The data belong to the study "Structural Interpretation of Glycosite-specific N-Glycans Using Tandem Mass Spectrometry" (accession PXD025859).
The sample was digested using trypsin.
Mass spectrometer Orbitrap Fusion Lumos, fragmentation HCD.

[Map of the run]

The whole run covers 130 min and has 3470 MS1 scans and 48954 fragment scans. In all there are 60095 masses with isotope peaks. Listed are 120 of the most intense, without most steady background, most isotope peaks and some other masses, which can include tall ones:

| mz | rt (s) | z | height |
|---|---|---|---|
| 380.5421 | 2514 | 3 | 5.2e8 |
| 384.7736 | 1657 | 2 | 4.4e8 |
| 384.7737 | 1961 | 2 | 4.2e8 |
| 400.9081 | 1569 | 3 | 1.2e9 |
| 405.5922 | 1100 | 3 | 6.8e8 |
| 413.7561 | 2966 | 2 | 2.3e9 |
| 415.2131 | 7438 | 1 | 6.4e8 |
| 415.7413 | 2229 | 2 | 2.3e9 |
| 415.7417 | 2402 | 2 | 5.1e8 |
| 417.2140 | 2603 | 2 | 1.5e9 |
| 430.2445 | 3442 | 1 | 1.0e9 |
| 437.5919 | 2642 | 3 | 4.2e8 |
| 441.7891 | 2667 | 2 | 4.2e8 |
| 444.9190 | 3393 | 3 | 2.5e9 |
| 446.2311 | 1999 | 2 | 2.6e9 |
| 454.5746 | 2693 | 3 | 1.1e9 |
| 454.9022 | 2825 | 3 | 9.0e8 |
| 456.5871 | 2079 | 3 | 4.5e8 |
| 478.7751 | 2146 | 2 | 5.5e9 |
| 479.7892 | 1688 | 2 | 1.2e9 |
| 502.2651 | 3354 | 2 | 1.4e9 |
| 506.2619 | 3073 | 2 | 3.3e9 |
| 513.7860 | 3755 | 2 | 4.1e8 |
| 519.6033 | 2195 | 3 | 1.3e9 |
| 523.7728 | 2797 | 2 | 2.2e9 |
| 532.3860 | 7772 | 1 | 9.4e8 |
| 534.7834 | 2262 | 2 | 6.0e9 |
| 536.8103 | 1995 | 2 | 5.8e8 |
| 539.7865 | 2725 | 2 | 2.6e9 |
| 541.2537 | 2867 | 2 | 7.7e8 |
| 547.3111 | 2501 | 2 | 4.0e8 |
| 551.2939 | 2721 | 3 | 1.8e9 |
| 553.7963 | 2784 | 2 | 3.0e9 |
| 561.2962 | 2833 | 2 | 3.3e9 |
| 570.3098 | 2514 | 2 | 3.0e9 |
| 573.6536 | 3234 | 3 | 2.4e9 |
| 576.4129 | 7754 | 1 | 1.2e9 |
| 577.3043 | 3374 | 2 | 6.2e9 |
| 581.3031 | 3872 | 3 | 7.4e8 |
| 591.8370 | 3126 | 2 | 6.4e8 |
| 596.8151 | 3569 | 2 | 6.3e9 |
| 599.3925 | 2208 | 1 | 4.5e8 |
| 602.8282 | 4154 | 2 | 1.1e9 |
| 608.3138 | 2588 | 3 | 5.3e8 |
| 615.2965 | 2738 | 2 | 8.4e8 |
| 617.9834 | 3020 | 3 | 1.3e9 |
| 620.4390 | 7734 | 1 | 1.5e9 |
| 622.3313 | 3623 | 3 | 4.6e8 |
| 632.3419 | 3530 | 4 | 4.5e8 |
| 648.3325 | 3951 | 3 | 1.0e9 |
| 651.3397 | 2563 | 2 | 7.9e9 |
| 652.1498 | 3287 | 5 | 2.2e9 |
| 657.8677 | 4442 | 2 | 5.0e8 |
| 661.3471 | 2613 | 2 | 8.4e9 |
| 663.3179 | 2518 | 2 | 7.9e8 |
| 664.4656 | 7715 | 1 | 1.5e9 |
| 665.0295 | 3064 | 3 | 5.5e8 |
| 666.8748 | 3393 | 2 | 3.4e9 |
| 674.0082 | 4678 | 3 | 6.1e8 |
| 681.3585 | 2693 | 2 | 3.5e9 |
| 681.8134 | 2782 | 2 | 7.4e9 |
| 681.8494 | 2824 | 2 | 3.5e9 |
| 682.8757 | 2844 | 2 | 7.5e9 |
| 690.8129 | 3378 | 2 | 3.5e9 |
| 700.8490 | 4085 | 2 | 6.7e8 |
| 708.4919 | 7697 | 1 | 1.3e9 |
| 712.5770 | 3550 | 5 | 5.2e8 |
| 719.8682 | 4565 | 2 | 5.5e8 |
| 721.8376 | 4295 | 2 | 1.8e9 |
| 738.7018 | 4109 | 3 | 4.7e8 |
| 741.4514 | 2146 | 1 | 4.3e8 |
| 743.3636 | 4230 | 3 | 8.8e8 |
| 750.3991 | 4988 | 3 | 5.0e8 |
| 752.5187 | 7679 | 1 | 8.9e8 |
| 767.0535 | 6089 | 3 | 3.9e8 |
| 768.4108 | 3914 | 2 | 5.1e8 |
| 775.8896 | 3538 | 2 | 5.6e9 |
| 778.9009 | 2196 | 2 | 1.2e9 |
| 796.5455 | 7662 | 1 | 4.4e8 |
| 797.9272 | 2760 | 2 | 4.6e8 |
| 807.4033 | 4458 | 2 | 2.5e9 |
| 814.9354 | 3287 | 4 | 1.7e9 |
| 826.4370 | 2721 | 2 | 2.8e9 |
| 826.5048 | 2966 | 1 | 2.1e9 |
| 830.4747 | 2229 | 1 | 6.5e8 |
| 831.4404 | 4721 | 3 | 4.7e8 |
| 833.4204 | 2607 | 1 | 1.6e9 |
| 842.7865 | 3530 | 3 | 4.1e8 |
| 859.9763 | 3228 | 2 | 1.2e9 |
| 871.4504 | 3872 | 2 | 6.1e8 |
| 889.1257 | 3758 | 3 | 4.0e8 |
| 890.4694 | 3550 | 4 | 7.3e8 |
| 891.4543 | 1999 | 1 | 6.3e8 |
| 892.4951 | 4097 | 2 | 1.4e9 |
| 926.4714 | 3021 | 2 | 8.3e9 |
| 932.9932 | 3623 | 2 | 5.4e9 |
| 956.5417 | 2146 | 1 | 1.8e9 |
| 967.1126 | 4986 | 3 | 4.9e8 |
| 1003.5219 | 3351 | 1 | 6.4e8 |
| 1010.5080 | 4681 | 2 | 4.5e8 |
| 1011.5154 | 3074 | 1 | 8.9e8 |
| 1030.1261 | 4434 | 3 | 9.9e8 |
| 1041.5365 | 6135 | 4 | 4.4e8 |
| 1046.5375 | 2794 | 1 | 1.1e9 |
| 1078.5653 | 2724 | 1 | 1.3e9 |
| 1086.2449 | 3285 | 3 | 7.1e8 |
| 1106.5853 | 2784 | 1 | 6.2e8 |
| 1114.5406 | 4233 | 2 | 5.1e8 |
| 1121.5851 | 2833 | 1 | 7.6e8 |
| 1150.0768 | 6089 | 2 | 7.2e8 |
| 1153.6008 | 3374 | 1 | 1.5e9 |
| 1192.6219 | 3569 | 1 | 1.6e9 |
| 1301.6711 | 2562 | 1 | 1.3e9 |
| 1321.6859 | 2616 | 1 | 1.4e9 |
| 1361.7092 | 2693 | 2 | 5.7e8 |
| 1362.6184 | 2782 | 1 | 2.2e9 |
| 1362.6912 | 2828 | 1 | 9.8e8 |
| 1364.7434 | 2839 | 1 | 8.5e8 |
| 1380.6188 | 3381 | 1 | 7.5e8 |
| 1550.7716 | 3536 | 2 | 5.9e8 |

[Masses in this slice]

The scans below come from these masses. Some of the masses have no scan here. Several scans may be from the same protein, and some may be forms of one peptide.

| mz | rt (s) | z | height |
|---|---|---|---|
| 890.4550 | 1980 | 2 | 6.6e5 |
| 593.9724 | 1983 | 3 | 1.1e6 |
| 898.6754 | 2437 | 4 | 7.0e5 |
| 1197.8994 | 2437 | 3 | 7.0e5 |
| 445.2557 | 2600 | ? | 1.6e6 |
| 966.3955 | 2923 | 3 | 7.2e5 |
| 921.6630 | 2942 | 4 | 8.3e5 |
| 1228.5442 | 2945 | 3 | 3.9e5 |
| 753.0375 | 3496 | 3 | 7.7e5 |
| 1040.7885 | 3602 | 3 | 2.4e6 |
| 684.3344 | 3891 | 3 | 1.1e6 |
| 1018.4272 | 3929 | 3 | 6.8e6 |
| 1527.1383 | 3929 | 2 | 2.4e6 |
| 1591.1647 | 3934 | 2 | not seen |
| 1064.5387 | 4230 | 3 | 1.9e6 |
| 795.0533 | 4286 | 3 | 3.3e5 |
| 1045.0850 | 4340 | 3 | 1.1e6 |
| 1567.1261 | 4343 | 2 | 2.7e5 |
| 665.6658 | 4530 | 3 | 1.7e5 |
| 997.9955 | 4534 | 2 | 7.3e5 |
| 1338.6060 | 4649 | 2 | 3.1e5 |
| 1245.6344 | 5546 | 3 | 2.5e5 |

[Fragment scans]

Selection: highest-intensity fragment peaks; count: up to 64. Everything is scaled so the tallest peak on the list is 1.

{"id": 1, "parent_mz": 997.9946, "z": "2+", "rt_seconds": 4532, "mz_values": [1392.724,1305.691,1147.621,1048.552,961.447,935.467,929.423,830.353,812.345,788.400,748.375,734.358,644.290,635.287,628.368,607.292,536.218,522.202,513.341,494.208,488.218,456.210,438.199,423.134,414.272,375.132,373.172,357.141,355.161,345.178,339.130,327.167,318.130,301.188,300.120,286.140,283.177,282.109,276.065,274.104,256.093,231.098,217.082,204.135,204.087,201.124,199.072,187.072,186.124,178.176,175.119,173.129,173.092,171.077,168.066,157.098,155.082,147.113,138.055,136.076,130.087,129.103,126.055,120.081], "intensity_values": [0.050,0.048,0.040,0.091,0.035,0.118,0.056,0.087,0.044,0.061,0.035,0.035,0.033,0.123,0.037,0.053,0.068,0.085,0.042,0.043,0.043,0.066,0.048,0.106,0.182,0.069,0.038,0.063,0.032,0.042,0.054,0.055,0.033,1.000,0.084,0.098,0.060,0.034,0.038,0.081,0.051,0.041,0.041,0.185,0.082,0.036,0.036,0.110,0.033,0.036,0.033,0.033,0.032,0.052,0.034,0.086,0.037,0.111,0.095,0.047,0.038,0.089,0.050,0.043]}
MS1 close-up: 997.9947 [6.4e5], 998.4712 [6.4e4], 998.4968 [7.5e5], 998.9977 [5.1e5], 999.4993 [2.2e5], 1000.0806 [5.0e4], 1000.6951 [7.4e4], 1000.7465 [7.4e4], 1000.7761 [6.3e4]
Fragment ions: {"y1 +K": 147.113, "y2 +G": 204.135, "y3 +P": 301.188, "y4 +L": 414.272, "y5 +V": 513.341, "y6 +D": 628.368, "y7 +C(cam)": 788.400, "y8 +F": 935.467, "y9 +I": 1048.552, "y10 +V": 1147.621, "y12 +GT": 1305.691, "y13 +S": 1392.724, "b2 +VG": 157.098, "b3 +E": 286.140, "b4 +S": 373.172, "y1-NH3": 130.087, "y2-H2O": 186.124, "y3-H2O": 283.177, "b4-H2O": 355.161, "b5-H2O": 456.210, "b9-H2O": 830.353, "b10-H2O": 929.423, "a2": 129.103, "a4": 345.178, "int(PG)": 155.082, "int(TV-CO)": 173.129, "int(GE)": 187.072, "int(ES-H2O)": 199.072, "int(TV)": 201.124, "int(ES)": 217.082, "int(TE)": 231.098, "int(GES-H2O)": 256.093, "int(GES)": 274.104, "int(C(cam)D)": 276.065, "int(EST-H2O)": 300.120, "int(EST)": 318.130, "int(C(cam)DV)": 375.132, "int(FC(cam)D)": 423.134, "int(C(cam)DVL)": 488.218, "int(FC(cam)DV)": 522.202, "int(IFC(cam)D)": 536.218, "Imm-F": 120.081}
ID: VGESTESGTVIFC(cam)DVLPGK
Confidence: 0.99

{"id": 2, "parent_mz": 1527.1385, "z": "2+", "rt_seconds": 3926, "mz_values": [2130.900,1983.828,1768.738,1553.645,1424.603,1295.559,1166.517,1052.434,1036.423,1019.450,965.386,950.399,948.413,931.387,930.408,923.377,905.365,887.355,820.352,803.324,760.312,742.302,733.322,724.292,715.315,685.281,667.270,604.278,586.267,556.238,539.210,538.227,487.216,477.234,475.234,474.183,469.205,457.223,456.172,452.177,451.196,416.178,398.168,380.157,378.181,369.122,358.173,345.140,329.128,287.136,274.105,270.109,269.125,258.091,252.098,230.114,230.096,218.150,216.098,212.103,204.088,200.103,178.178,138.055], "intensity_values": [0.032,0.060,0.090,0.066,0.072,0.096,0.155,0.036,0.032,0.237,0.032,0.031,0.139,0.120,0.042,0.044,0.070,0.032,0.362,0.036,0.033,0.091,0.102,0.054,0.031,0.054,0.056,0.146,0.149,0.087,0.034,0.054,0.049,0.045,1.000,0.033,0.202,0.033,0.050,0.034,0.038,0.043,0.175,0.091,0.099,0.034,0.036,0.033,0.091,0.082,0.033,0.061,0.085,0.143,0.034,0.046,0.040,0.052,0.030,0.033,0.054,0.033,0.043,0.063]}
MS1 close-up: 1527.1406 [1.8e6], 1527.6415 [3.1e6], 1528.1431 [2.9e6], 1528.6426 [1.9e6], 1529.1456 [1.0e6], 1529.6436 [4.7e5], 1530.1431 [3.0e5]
Fragment ions: {"y2 +AK": 218.150, "y3 +C(cam)": 378.181, "y4 +P": 475.234, "y5 +E": 604.278, "y6 +E": 733.322, "y7 +S": 820.352, "y8 +Q": 948.413, "y9 +A": 1019.450, "y10 +F": 1166.517, "y11 +E": 1295.559, "y12 +E": 1424.603, "y13 +E": 1553.645, "y15 +SQ": 1768.738, "y17 +SQ": 1983.828, "y18 +F": 2130.900, "b4": 416.178, "b5 +A": 487.216, "b8 +SEG": 760.312, "b9 +Y": 923.377, "y4-H2O": 457.223, "y5-H2O": 586.267, "y6-H2O": 715.315, "y7-NH3": 803.324, "y8-H2O": 930.408, "y8-NH3": 931.387, "b3-H2O": 270.109, "b4-H2O": 398.168, "b5-H2O": 469.205, "b6-H2O": 556.238, "b7-H2O": 685.281, "b8-H2O": 742.302, "b9-H2O": 905.365, "b10-H2O": 1052.434, "int(QA)": 200.103, "int(TQ-H2O)": 212.103, "int(SQ)": 216.098, "int(PC(cam)-CO)": 230.096, "int(TQ)": 230.114, "int(PC(cam))": 258.091, "int(GTQ-H2O)": 269.125, "int(SEG)": 274.105, "int(GTQ)": 287.136, "int(PC(cam)A)": 329.128, "int(SQE)": 345.140, "int(GTQA)": 358.173, "int(SQEE)": 474.183}
ID: EGTQASEGYFSQSQEEEFAQSEEPC(cam)AK
Confidence: 0.99

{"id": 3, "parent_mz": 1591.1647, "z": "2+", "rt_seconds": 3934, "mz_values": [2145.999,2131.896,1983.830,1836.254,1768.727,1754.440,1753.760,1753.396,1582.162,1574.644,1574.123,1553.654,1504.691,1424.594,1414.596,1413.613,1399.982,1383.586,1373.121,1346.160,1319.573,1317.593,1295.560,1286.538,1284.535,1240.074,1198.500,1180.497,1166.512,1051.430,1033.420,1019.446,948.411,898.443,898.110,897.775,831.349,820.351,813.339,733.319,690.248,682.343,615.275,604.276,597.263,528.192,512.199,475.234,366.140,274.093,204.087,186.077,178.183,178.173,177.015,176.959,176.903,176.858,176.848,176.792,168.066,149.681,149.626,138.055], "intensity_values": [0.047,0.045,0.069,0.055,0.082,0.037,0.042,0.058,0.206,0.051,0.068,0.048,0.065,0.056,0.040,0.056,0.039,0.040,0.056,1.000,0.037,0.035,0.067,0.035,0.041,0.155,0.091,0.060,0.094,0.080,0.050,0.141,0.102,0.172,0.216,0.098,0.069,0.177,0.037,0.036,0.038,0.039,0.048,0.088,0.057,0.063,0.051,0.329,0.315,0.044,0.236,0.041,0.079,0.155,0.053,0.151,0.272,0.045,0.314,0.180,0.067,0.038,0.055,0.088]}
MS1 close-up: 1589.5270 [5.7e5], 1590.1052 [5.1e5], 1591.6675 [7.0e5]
Fragment ions: {"y4": 475.234, "y5 +E": 604.276, "y6 +E": 733.319, "y7 +S": 820.351, "y8 +Q": 948.411, "y9 +A": 1019.446, "y10 +F": 1166.512, "y11 +E": 1295.560, "y12 +E": 1424.594, "y13 +E": 1553.654, "y15 +SQ": 1768.727, "y17 +SQ": 1983.830, "y24^2": 1383.586, "b6": 615.275, "b8 +SE": 831.349, "b10 +GY": 1051.430, "b11 +F": 1198.500, "b13 +SQ": 1413.613, "b6-H2O": 597.263, "b8-H2O": 813.339, "b10-H2O": 1033.420, "b11-H2O": 1180.497, "parent-H2O^2": 1582.162}
ID: EGTQQASEGYFSQSQEEEFAQSEEPC(cam)AK
Confidence: 0.99

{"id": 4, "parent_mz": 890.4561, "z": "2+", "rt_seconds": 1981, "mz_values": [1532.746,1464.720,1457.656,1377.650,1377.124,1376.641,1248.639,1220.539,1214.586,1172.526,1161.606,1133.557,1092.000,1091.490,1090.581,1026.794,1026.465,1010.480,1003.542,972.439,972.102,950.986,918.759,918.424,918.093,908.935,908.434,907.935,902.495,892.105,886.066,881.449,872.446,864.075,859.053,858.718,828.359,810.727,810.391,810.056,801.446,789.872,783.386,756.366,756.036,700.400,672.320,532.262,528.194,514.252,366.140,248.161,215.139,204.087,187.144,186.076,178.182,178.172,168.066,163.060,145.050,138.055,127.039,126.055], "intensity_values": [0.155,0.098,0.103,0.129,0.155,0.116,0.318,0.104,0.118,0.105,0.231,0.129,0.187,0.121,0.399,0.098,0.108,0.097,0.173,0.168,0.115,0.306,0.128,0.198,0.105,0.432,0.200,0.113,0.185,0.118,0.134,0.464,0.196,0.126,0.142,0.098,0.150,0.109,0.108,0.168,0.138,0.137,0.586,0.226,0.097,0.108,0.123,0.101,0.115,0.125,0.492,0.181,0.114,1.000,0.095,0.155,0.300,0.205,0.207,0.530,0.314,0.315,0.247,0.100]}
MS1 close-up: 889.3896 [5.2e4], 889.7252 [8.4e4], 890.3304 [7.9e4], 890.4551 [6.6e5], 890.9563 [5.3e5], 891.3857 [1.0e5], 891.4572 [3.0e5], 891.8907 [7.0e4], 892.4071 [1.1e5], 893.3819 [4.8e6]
Fragment ions: {"y2 +TK": 248.161, "y6": 700.400, "y7 +T": 801.446, "y8 +T": 902.495, "y9 +T": 1003.542, "y10 +S": 1090.581, "y11 +A": 1161.606, "y12 +S": 1248.639, "y14 +SE": 1464.720, "y15^2 +T": 783.386, "b2 +TI": 215.139, "b5 +TSE": 532.262, "b15": 1532.746, "b5-H2O": 514.252, "b7-H2O": 672.320, "a2": 187.144, "parent-H2O^2": 881.449}
ID: TITSESASTTTTTHITK
Confidence: 0.99

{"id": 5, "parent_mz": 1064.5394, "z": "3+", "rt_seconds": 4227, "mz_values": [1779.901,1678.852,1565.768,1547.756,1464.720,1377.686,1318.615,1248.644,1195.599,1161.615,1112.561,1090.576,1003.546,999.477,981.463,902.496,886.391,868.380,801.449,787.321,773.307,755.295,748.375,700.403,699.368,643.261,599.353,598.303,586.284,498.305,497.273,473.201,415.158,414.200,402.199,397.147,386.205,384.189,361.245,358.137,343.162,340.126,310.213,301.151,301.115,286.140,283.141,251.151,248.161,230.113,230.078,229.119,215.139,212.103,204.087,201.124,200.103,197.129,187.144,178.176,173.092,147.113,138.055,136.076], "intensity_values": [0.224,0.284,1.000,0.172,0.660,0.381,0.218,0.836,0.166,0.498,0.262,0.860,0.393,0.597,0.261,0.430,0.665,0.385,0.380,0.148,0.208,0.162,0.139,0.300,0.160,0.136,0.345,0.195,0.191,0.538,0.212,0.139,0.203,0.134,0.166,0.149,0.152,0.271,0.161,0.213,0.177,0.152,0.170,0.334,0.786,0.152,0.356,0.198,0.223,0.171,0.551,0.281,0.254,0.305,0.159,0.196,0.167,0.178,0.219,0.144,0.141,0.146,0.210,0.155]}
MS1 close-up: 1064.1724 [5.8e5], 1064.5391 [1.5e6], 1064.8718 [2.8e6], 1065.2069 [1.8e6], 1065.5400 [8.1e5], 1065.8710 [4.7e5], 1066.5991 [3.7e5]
Against scan 4, the neutral mass is about 1411.70 Da heavier. The peaks in common include that scan's y6, y7, y8, y9, y10, y11, y12 and y14.
Fragment ions: {"y1 +K": 147.113, "y2 +T": 248.161, "y3 +I": 361.245, "y4 +H": 498.305, "y5 +T": 599.353, "y6 +T": 700.403, "y7 +T": 801.449, "y8 +T": 902.496, "y9 +T": 1003.546, "y10 +S": 1090.576, "y11 +A": 1161.615, "y12 +S": 1248.644, "y13 +E": 1377.686, "y14 +S": 1464.720, "y15 +T": 1565.768, "y16 +I": 1678.852, "y17 +T": 1779.901, "b2 +ID": 229.119, "b3 +G": 286.140, "b4 +G": 343.162, "b5 +A": 414.200, "b10": 787.321, "b11 +V": 886.391, "b12 +L": 999.477, "b13 +L": 1112.561, "y15-H2O": 1547.756, "b11-H2O": 868.380, "b12-H2O": 981.463, "b14-H2O": 1195.599, "a2": 201.124, "a5": 386.205, "int(TA)": 173.092, "int(LT-CO)": 187.144, "int(LT-H2O)": 197.129, "int(AQ)": 200.103, "int(QT-H2O)": 212.103, "int(LT)": 215.139, "int(DGG)": 230.078, "int(QT)": 230.113, "int(HI)": 251.151, "int(TAQ-H2O)": 283.141, "int(DGGA)": 301.115, "int(TAQ)": 301.151, "int(TAQT)": 402.199}
ID: IDGGAGGDSGVLLTAQTITSESASTTTTTHITK
Confidence: 0.99

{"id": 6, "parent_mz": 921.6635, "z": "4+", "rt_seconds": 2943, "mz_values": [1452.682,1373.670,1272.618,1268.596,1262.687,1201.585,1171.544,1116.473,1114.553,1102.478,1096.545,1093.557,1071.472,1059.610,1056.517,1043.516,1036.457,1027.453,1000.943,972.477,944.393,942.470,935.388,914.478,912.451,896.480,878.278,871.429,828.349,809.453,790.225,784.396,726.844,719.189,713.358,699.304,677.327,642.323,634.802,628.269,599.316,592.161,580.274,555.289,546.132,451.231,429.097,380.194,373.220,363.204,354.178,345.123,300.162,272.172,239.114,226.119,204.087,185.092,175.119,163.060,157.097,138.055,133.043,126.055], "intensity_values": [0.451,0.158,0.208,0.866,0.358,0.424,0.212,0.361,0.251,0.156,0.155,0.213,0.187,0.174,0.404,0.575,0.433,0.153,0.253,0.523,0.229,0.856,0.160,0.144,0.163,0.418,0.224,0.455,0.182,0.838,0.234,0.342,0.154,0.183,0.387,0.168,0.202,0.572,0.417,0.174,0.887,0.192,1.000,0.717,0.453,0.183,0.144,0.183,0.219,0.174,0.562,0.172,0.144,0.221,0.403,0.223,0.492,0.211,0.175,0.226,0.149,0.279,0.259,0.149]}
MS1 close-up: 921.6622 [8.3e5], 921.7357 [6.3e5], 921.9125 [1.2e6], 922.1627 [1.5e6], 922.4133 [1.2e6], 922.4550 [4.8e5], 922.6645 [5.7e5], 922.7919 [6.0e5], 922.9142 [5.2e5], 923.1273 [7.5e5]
Fragment ions: {"y1 +R": 175.119, "y2 +P": 272.172, "y3 +T": 373.220, "y5 +PE": 599.316, "y5^2": 300.162, "y7 +PL": 809.453, "y8 +S": 896.480, "y9 +C(cam)": 1056.517, "b2 +HT": 239.114, "b7": 628.269, "b8 +A": 699.304, "b9 +E": 828.349, "b20^2": 944.393, "b21^2 +L": 1000.943, "b22^2 +A": 1036.457, "b23^2 +C(cam)": 1116.473, "b20-H2O^2": 935.388, "b22-H2O^2": 1027.453, "int(PAG)": 226.119, "int(C(cam)PS)": 345.123, "Imm-C(cam)": 133.043}
ID: HTSSSGAAEGASC(cam)SERPAGSLAC(cam)PSPNC(cam)SPLPETPR at M+1
Confidence: 0.90

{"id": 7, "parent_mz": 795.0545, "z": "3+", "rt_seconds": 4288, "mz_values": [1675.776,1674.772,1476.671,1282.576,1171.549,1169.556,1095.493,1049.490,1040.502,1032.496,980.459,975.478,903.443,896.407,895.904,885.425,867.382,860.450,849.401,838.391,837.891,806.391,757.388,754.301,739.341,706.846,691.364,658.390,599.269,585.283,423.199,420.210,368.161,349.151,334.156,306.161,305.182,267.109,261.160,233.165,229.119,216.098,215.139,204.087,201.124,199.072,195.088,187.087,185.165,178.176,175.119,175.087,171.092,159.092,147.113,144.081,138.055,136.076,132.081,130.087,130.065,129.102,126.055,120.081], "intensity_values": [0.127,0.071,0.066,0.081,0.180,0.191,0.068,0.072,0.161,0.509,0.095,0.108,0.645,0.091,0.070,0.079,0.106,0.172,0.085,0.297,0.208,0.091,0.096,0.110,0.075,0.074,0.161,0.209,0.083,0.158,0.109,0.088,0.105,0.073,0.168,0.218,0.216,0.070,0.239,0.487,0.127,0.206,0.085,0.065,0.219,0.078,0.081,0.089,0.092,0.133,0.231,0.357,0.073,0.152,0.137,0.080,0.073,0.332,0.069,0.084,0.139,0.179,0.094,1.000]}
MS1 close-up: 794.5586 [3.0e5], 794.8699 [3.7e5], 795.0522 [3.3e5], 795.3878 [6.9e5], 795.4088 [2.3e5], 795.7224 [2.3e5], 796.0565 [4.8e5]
Fragment ions: {"y1 +K": 147.113, "y3 +GT": 305.182, "y4 +D": 420.210, "y7 +GTI": 691.364, "y8 +D": 806.391, "y9 +P": 903.443, "y10 +H": 1040.502, "y11 +M": 1171.549, "y13^2 +LQ": 706.846, "b2 +LF": 261.160, "y1-H2O": 129.102, "y1-NH3": 130.087, "y9-H2O": 885.425, "y12-NH3": 1282.576, "b14-H2O": 1674.772, "b14-H2O^2": 837.891, "b14-NH3^2": 838.391, "a2": 233.165, "int(ID-CO)": 201.124, "int(TI)": 215.139, "int(SQ)": 216.098, "int(ID)": 229.119, "int(QGY)": 349.151, "int(GYF)": 368.161, "int(PDGTID)": 599.269, "Imm-F": 120.081, "Imm-Y": 136.076, "b14-H2O+i": 1675.776}
ID: LFSQQGYFLQMHPDGTIDGTK
Confidence: 0.99

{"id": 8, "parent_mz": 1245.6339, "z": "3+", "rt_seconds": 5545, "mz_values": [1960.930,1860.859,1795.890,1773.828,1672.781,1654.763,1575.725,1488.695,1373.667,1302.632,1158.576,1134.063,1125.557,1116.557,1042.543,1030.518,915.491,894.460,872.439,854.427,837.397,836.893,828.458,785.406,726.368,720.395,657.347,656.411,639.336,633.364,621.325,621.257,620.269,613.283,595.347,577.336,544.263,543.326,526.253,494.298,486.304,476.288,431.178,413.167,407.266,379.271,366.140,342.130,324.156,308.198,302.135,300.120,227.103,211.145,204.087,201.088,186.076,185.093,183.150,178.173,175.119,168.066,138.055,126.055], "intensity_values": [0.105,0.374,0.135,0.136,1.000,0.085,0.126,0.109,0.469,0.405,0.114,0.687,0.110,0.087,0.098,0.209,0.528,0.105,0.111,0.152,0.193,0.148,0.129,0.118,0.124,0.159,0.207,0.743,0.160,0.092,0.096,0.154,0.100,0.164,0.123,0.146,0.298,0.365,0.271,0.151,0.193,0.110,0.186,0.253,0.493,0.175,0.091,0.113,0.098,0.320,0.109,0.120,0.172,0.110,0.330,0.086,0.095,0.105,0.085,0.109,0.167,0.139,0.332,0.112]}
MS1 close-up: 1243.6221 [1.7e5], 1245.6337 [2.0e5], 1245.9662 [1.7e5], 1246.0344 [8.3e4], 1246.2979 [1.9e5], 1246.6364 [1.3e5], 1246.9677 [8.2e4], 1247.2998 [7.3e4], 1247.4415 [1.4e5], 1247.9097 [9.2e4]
Fragment ions: {"y1 +R": 175.119, "y4 +PLT": 486.304, "y5 +G": 543.326, "y6 +L": 656.411, "y8 +GD": 828.458, "y9 +S": 915.491, "y10 +D": 1030.518, "y11 +Q": 1158.576, "y13 +GS": 1302.632, "y14 +A": 1373.667, "y15 +D": 1488.695, "y16 +S": 1575.725, "y17 +P": 1672.781, "y17^2": 836.893, "y18 +T": 1773.828, "y19 +S": 1860.859, "y23^2": 1134.063, "b4": 431.178, "b5 +L": 544.263, "b6 +L": 657.347, "b7 +Q": 785.406, "b8 +S": 872.439, "b10 +IG": 1042.543, "y17-H2O": 1654.763, "y23-NH3^2": 1125.557, "b3-H2O": 342.130, "b4-H2O": 413.167, "b5-H2O": 526.253, "b6-H2O": 639.336, "b8-H2O": 854.427, "int(PL-CO)": 183.150, "int(SP)": 185.093, "int(EA)": 201.088, "int(PL)": 211.145, "int(PE)": 227.103, "int(PSD)": 300.120, "int(TEA)": 302.135, "int(PPL)": 308.198, "int(PEP)": 324.156, "int(PPLV)": 407.266, "int(PPLVS)": 494.298, "int(PPLVST)": 595.347, "int(PEPPLV)": 633.364, "y17^2+i": 837.397}
ID: ETEALLQSIGISPEPPLVSTPSDAGSQDSGDLGPLTR
Confidence: 0.99

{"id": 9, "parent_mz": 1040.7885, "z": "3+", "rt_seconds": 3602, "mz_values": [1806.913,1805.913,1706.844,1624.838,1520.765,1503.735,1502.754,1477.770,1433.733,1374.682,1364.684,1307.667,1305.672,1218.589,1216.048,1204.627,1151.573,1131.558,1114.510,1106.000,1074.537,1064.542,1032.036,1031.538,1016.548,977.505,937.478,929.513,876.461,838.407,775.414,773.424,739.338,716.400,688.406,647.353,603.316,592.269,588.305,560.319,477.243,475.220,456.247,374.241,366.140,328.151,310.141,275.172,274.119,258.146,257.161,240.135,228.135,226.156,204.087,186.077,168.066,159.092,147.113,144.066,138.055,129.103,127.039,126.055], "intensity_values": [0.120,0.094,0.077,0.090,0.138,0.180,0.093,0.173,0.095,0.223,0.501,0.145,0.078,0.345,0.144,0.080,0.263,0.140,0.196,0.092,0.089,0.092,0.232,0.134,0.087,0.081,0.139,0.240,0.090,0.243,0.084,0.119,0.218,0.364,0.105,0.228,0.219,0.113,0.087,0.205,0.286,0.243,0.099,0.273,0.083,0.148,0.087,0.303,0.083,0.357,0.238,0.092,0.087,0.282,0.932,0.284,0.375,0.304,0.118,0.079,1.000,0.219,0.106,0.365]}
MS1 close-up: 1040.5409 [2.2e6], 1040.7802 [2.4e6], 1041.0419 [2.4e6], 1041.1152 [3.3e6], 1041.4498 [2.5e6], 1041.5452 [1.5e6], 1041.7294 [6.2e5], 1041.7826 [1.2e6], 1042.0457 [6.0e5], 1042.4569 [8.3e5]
Fragment ions: {"y5": 592.269}
ID: SLTEM(ox)SSDFGHSSPPPQPPSMN(deam)SLSSENR
Confidence: 0.30
Close rivals: SLTEM(ox)SSDFGHSSPPPQ(deam)PPSMNSLSSENR, 0.10; SLTEM(ox)SSDFGHSSPPPQPPSMNSLSSENR at M+1, 0.05; SLTEMSSDFGHSSPPPQPPSM(ox)NSLSSENR at M+1, 0.05

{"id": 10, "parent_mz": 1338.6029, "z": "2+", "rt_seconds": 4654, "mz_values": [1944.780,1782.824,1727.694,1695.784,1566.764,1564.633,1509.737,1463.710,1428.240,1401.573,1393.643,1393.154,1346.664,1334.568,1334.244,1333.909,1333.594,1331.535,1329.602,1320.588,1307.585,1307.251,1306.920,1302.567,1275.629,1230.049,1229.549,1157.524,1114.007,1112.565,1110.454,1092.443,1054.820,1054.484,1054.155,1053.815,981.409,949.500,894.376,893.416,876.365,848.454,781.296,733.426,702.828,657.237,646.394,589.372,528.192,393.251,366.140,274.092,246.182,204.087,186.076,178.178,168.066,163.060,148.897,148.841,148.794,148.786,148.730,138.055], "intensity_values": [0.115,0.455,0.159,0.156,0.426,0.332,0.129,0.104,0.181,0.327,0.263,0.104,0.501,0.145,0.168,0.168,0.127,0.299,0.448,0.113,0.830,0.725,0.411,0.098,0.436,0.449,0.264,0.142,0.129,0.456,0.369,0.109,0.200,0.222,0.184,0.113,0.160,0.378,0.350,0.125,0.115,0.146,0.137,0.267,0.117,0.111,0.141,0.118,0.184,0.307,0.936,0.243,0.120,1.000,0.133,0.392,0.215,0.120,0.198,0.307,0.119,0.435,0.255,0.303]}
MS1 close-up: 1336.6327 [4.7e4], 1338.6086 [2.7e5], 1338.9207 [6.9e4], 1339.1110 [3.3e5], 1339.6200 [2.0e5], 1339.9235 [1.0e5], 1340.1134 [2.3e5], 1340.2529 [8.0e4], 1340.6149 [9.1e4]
Fragment ions: {"y2 +VK": 246.182, "y3 +F": 393.251, "y5 +PV": 589.372, "y6 +G": 646.394, "y7 +S": 733.426, "y8 +D": 848.454, "y9 +T": 949.500, "y10 +Y": 1112.565, "y11 +Y": 1275.629, "y12 +A": 1346.664, "y13 +Y": 1509.737, "y14 +G": 1566.764, "y15 +E": 1695.784, "y16 +S": 1782.824, "y21^2": 1114.007, "y22^2 +S": 1157.524, "y24^2 +GS": 1229.549, "b9": 781.296, "b10 +I": 894.376, "b11 +S": 981.409, "b12 +E": 1110.454, "b15 +GYA": 1401.573, "b16 +Y": 1564.633, "b17 +Y": 1727.694, "b10-H2O": 876.365, "b12-H2O": 1092.443, "parent-H2O^2": 1329.602, "y24^2+i": 1230.049}
ID: AFGSSGGGC(cam)ISEGYAYYTDSGPVFVK
Confidence: 0.99

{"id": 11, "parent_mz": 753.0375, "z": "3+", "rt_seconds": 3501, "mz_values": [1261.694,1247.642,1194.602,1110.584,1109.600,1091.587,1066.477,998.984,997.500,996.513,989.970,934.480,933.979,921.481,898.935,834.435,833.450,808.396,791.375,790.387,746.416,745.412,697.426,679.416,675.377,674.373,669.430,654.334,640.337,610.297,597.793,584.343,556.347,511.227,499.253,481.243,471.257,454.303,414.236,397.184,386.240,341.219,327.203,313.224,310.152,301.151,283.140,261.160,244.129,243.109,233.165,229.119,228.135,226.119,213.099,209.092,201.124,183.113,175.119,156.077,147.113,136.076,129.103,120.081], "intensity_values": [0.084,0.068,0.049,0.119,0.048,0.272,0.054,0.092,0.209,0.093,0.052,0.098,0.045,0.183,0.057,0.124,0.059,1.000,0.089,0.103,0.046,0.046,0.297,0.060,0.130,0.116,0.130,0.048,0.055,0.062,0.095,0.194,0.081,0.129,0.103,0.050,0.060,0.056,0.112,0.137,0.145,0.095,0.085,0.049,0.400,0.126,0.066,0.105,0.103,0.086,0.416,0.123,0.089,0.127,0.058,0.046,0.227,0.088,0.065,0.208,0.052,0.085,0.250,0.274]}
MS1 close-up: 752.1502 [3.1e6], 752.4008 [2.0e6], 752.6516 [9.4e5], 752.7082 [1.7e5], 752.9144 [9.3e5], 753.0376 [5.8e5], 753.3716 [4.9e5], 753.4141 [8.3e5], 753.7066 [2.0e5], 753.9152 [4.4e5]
Fragment ions: {"y1 +R": 175.119, "y8": 834.435, "y9 +Y": 997.500, "y9^2": 499.253, "y10 +L": 1110.584, "y11 +H": 1247.642, "y16^2": 898.935, "y18^2 +EA": 998.984, "b2 +FI": 261.160, "b14^2": 791.375, "y18-H2O^2": 989.970, "a2": 233.165, "Imm-F": 120.081, "Imm-Y": 136.076}
ID: FIEAGQYNSHLYGTSVQ(deam)SVR
Confidence: 0.35
Close rivals: FIEAGQYN(deam)SHLYGTSVQSVR, 0.10
The peaks do not settle the modification site.

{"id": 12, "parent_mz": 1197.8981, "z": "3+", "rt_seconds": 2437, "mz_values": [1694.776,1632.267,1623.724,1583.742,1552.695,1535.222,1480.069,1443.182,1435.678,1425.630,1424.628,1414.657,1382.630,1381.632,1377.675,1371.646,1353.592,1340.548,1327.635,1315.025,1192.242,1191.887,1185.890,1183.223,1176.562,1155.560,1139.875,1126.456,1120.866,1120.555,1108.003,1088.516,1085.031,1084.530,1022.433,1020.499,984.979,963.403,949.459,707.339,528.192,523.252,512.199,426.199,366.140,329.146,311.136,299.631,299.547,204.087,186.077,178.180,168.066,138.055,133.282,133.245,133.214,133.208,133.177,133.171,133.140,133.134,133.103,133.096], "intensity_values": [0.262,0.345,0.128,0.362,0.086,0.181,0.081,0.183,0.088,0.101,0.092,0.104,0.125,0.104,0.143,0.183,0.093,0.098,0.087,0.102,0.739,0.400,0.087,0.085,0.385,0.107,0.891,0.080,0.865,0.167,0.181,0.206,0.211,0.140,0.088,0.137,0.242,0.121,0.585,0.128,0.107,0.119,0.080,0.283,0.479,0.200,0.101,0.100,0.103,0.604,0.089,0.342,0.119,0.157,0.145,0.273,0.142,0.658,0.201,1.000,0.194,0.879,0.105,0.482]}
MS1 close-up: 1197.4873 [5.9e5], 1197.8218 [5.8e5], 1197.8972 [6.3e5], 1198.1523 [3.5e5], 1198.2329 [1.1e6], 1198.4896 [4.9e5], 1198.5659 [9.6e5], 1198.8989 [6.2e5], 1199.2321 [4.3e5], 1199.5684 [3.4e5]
Fragment ions: {"y14": 1377.675, "y19^2": 949.459, "y20^2 +A": 984.979, "y21^2 +A": 1020.499, "y23^2 +GA": 1084.530, "y25^2 +AA": 1155.560, "y29^2": 1327.635, "y31^2 +SS": 1414.657, "y32^2 +G": 1443.182, "y34^2 +PS": 1535.222, "y35^2 +P": 1583.742, "y36^2 +P": 1632.267, "y37^3 +P": 1120.866, "y38^3 +G": 1139.875, "b4": 329.146, "b5 +P": 426.199, "b6 +P": 523.252, "b8 +PS": 707.339, "b16": 1353.592, "b17 +A": 1424.628, "b19 +GA": 1552.695, "b20 +A": 1623.724, "b21 +A": 1694.776, "b26^2": 1108.003, "b4-H2O": 311.136, "parent-CH4SO^3": 1176.562, "parent-H2O^3": 1191.887, "y23^2+i": 1085.031, "b17+i": 1425.630}
ID: SSGPPPPSGSSGSEAAAGAAAPASQHPATGTGAVQTEAM(ox)K
Confidence: 0.85

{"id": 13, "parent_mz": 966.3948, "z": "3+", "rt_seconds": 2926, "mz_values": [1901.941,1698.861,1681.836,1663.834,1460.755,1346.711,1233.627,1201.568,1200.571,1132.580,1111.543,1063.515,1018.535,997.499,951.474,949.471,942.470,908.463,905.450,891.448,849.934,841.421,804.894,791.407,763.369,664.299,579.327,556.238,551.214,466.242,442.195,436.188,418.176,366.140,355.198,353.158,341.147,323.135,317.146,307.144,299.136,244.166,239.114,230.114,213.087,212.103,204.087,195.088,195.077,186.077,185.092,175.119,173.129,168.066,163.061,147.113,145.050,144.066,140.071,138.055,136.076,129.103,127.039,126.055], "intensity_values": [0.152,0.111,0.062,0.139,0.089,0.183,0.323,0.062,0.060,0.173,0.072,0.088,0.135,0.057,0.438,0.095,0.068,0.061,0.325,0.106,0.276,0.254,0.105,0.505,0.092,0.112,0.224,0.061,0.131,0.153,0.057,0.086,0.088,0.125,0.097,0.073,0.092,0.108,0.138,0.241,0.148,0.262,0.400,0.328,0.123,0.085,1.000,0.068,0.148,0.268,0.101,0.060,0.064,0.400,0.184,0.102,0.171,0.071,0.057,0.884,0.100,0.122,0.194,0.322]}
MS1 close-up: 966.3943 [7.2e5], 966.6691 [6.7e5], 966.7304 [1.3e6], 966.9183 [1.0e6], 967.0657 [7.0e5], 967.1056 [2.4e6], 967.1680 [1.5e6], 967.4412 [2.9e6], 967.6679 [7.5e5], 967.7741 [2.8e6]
Fragment ions: {"y1 +K": 147.113, "y2 +P": 244.166, "y1-H2O": 129.103, "y3-H2O": 355.198, "b2-H2O": 213.087, "b3-H2O": 341.147, "b4-H3PO4": 442.195}
ID: ETQT(ph)PLATHQSEEDEEDEEM(ox)VEPK
Confidence: 0.35
Close rivals: ETQTPLATHQS(ph)EEDEEDEEM(ox)VEPK, 0.10; ET(ph)QTPLATHQSEEDEEDEEM(ox)VEPK, 0.05
The peaks do not settle the modification site.

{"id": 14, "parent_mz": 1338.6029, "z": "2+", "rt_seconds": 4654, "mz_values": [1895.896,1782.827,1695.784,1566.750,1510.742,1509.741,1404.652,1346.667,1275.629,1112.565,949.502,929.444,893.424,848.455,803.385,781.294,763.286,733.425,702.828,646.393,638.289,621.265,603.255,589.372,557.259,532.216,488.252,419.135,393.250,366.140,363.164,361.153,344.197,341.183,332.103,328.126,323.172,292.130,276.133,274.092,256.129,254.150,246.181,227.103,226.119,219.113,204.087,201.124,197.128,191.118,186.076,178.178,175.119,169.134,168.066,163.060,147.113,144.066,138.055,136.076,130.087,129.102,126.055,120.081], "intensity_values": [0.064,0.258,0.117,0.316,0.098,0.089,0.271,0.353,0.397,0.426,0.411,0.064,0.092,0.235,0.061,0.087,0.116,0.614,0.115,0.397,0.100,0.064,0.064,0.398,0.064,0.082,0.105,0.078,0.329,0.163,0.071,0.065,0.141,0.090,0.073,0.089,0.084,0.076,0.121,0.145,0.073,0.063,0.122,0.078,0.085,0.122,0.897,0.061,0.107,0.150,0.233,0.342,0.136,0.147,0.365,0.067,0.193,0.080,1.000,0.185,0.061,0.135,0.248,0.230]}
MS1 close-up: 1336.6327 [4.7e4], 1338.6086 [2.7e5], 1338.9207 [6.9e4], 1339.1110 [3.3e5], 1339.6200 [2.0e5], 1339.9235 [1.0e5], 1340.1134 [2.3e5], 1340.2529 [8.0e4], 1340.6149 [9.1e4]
Same precursor as scan 10 and at about the same time. The peaks in common include scan 10's y9, y10, y11, y12, y13, y14, y15 and y16.
Fragment ions: {"y1 +K": 147.113, "y2 +V": 246.181, "y3 +F": 393.250, "y5 +PV": 589.372, "y6 +G": 646.393, "y7 +S": 733.425, "y8 +D": 848.455, "y9 +T": 949.502, "y10 +Y": 1112.565, "y11 +Y": 1275.629, "y12 +A": 1346.667, "y13 +Y": 1509.741, "y14 +G": 1566.750, "y15 +E": 1695.784, "y16 +S": 1782.827, "y17 +I": 1895.896, "b2 +AF": 219.113, "b3 +G": 276.133, "b4 +S": 363.164, "b8": 621.265, "b9 +C(cam)": 781.294, "y1-H2O": 129.102, "y1-NH3": 130.087, "b8-H2O": 603.255, "b9-H2O": 763.286, "a2": 191.118, "int(PV-CO)": 169.134, "int(PV)": 197.128, "int(IS)": 201.124, "int(GPV)": 254.150, "int(FGS)": 292.130, "int(GGGC(cam))": 332.103, "int(SGPV)": 341.183, "int(PVF)": 344.197, "int(C(cam)IS)": 361.153, "Imm-F": 120.081, "Imm-Y": 136.076, "y13+i": 1510.742}
ID: AFGSSGGGC(cam)ISEGYAYYTDSGPVFVK
Confidence: 0.99

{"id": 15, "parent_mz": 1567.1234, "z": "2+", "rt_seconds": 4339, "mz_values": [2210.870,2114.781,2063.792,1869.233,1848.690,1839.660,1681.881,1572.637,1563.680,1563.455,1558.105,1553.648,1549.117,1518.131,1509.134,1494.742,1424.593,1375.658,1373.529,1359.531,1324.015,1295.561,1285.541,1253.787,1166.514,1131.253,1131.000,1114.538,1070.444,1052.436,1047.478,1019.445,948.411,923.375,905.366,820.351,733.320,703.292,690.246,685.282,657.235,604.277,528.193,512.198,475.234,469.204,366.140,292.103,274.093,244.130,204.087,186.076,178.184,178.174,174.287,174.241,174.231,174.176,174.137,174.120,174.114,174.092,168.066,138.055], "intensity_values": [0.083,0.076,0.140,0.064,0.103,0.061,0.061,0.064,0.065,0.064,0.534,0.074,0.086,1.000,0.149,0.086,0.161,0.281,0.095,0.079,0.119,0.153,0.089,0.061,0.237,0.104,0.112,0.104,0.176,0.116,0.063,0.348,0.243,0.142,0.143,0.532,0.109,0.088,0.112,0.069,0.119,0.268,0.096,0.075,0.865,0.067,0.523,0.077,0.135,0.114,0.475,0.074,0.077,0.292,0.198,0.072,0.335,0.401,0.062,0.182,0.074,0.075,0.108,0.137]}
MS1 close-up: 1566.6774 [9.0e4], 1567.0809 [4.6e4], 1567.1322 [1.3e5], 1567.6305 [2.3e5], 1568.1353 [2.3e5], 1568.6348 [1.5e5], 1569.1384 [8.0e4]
Compared with scan 2, this peptide measures about 79.97 Da heavier. The peaks in common include scan 2's y6, y7, y8, y9, y10, y11, y12 and y13. Moved by the same mass: scan 2's y15 to 1848.690, y17 to 2063.792, y18 to 2210.870.
Fragment ions: {"y4": 475.234, "y5 +E": 604.277, "y6 +E": 733.320, "y7 +S": 820.351, "y8 +Q": 948.411, "y9 +A": 1019.445, "y10 +F": 1166.514, "y11 +E": 1295.561, "y12 +E": 1424.593, "y13 +E": 1553.648, "y15 +S(ph)Q": 1848.690, "y17 +SQ": 2063.792, "y18 +F": 2210.870, "y22^2": 1324.015, "y23^2 +A": 1359.531, "b7": 703.292, "b9 +GY": 923.375, "b10 +F": 1070.444, "b12 +SQ": 1285.541, "b18": 2114.781, "b5-H2O": 469.204, "b7-H2O": 685.282, "b9-H2O": 905.366, "b10-H2O": 1052.436, "parent-H3PO4^2": 1518.131, "parent-H2O^2": 1558.105}
ID: EGTQASEGYFSQS(ph)QEEEFAQSEEPC(cam)AK
Confidence: 0.95

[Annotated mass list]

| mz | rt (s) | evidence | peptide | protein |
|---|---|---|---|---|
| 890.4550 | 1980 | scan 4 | TITSESASTTTTTHITK | Epb41l2 |
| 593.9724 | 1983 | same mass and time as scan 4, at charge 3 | TITSESASTTTTTHITK | Epb41l2 |
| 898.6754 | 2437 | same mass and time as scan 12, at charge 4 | SSGPPPPSGSSGSEAAAGAAAPASQHPATGTGAVQTEAM(ox)K | Caprin1 |
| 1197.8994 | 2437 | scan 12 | SSGPPPPSGSSGSEAAAGAAAPASQHPATGTGAVQTEAM(ox)K | Caprin1 |
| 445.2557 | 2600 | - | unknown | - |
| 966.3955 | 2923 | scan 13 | ETQT(ph)PLATHQSEEDEEDEEM(ox)VEPK (only a guess) | Dync1i1, if the peptide is right |
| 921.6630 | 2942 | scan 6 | HTSSSGAAEGASC(cam)SERPAGSLAC(cam)PSPNC(cam)SPLPETPR at M+1 | Gprin1 |
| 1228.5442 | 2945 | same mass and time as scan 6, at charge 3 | HTSSSGAAEGASC(cam)SERPAGSLAC(cam)PSPNC(cam)SPLPETPR at M+1 | Gprin1 |
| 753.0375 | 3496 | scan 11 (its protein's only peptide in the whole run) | FIEAGQYNSHLYGTSVQ(deam)SVR (only a guess) | Dlg4, if the peptide is right (rests on one peptide) |
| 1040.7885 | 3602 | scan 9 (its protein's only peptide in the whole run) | SLTEM(ox)SSDFGHSSPPPQPPSMN(deam)SLSSENR (only a guess) | Cyld, if the peptide is right (rests on one peptide) |
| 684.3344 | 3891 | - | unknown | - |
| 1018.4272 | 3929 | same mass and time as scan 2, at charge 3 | EGTQASEGYFSQSQEEEFAQSEEPC(cam)AK | Dbn1 |
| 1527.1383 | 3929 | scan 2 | EGTQASEGYFSQSQEEEFAQSEEPC(cam)AK | Dbn1 |
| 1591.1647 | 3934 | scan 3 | EGTQQASEGYFSQSQEEEFAQSEEPC(cam)AK | a variant or close relative of Dbn1 |
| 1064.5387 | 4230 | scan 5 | IDGGAGGDSGVLLTAQTITSESASTTTTTHITK | Epb41l2 |
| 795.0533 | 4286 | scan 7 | LFSQQGYFLQMHPDGTIDGTK | Fgf12 |
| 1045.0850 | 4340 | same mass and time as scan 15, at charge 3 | EGTQASEGYFSQS(ph)QEEEFAQSEEPC(cam)AK | Dbn1 |
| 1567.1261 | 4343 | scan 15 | EGTQASEGYFSQS(ph)QEEEFAQSEEPC(cam)AK | Dbn1 |
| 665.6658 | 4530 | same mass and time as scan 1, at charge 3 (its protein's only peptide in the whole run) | VGESTESGTVIFC(cam)DVLPGK | Cyld (rests on one peptide) |
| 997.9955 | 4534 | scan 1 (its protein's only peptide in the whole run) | VGESTESGTVIFC(cam)DVLPGK | Cyld (rests on one peptide) |
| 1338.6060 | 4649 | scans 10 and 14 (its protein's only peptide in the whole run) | AFGSSGGGC(cam)ISEGYAYYTDSGPVFVK | Fn3k (rests on one peptide) |
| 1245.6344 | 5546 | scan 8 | ETEALLQSIGISPEPPLVSTPSDAGSQDSGDLGPLTR | Dync1i1 |

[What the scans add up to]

- Scans 2, 3 and 15: 2 peptides of Drebrin (Dbn1, Q9QXS6) or of its close relatives.
- Scans 4 and 5: 2 peptides of Band 4.1-like protein 2 (Epb41l2, O70318). These scans cover residues 894-926 of its 988 residues.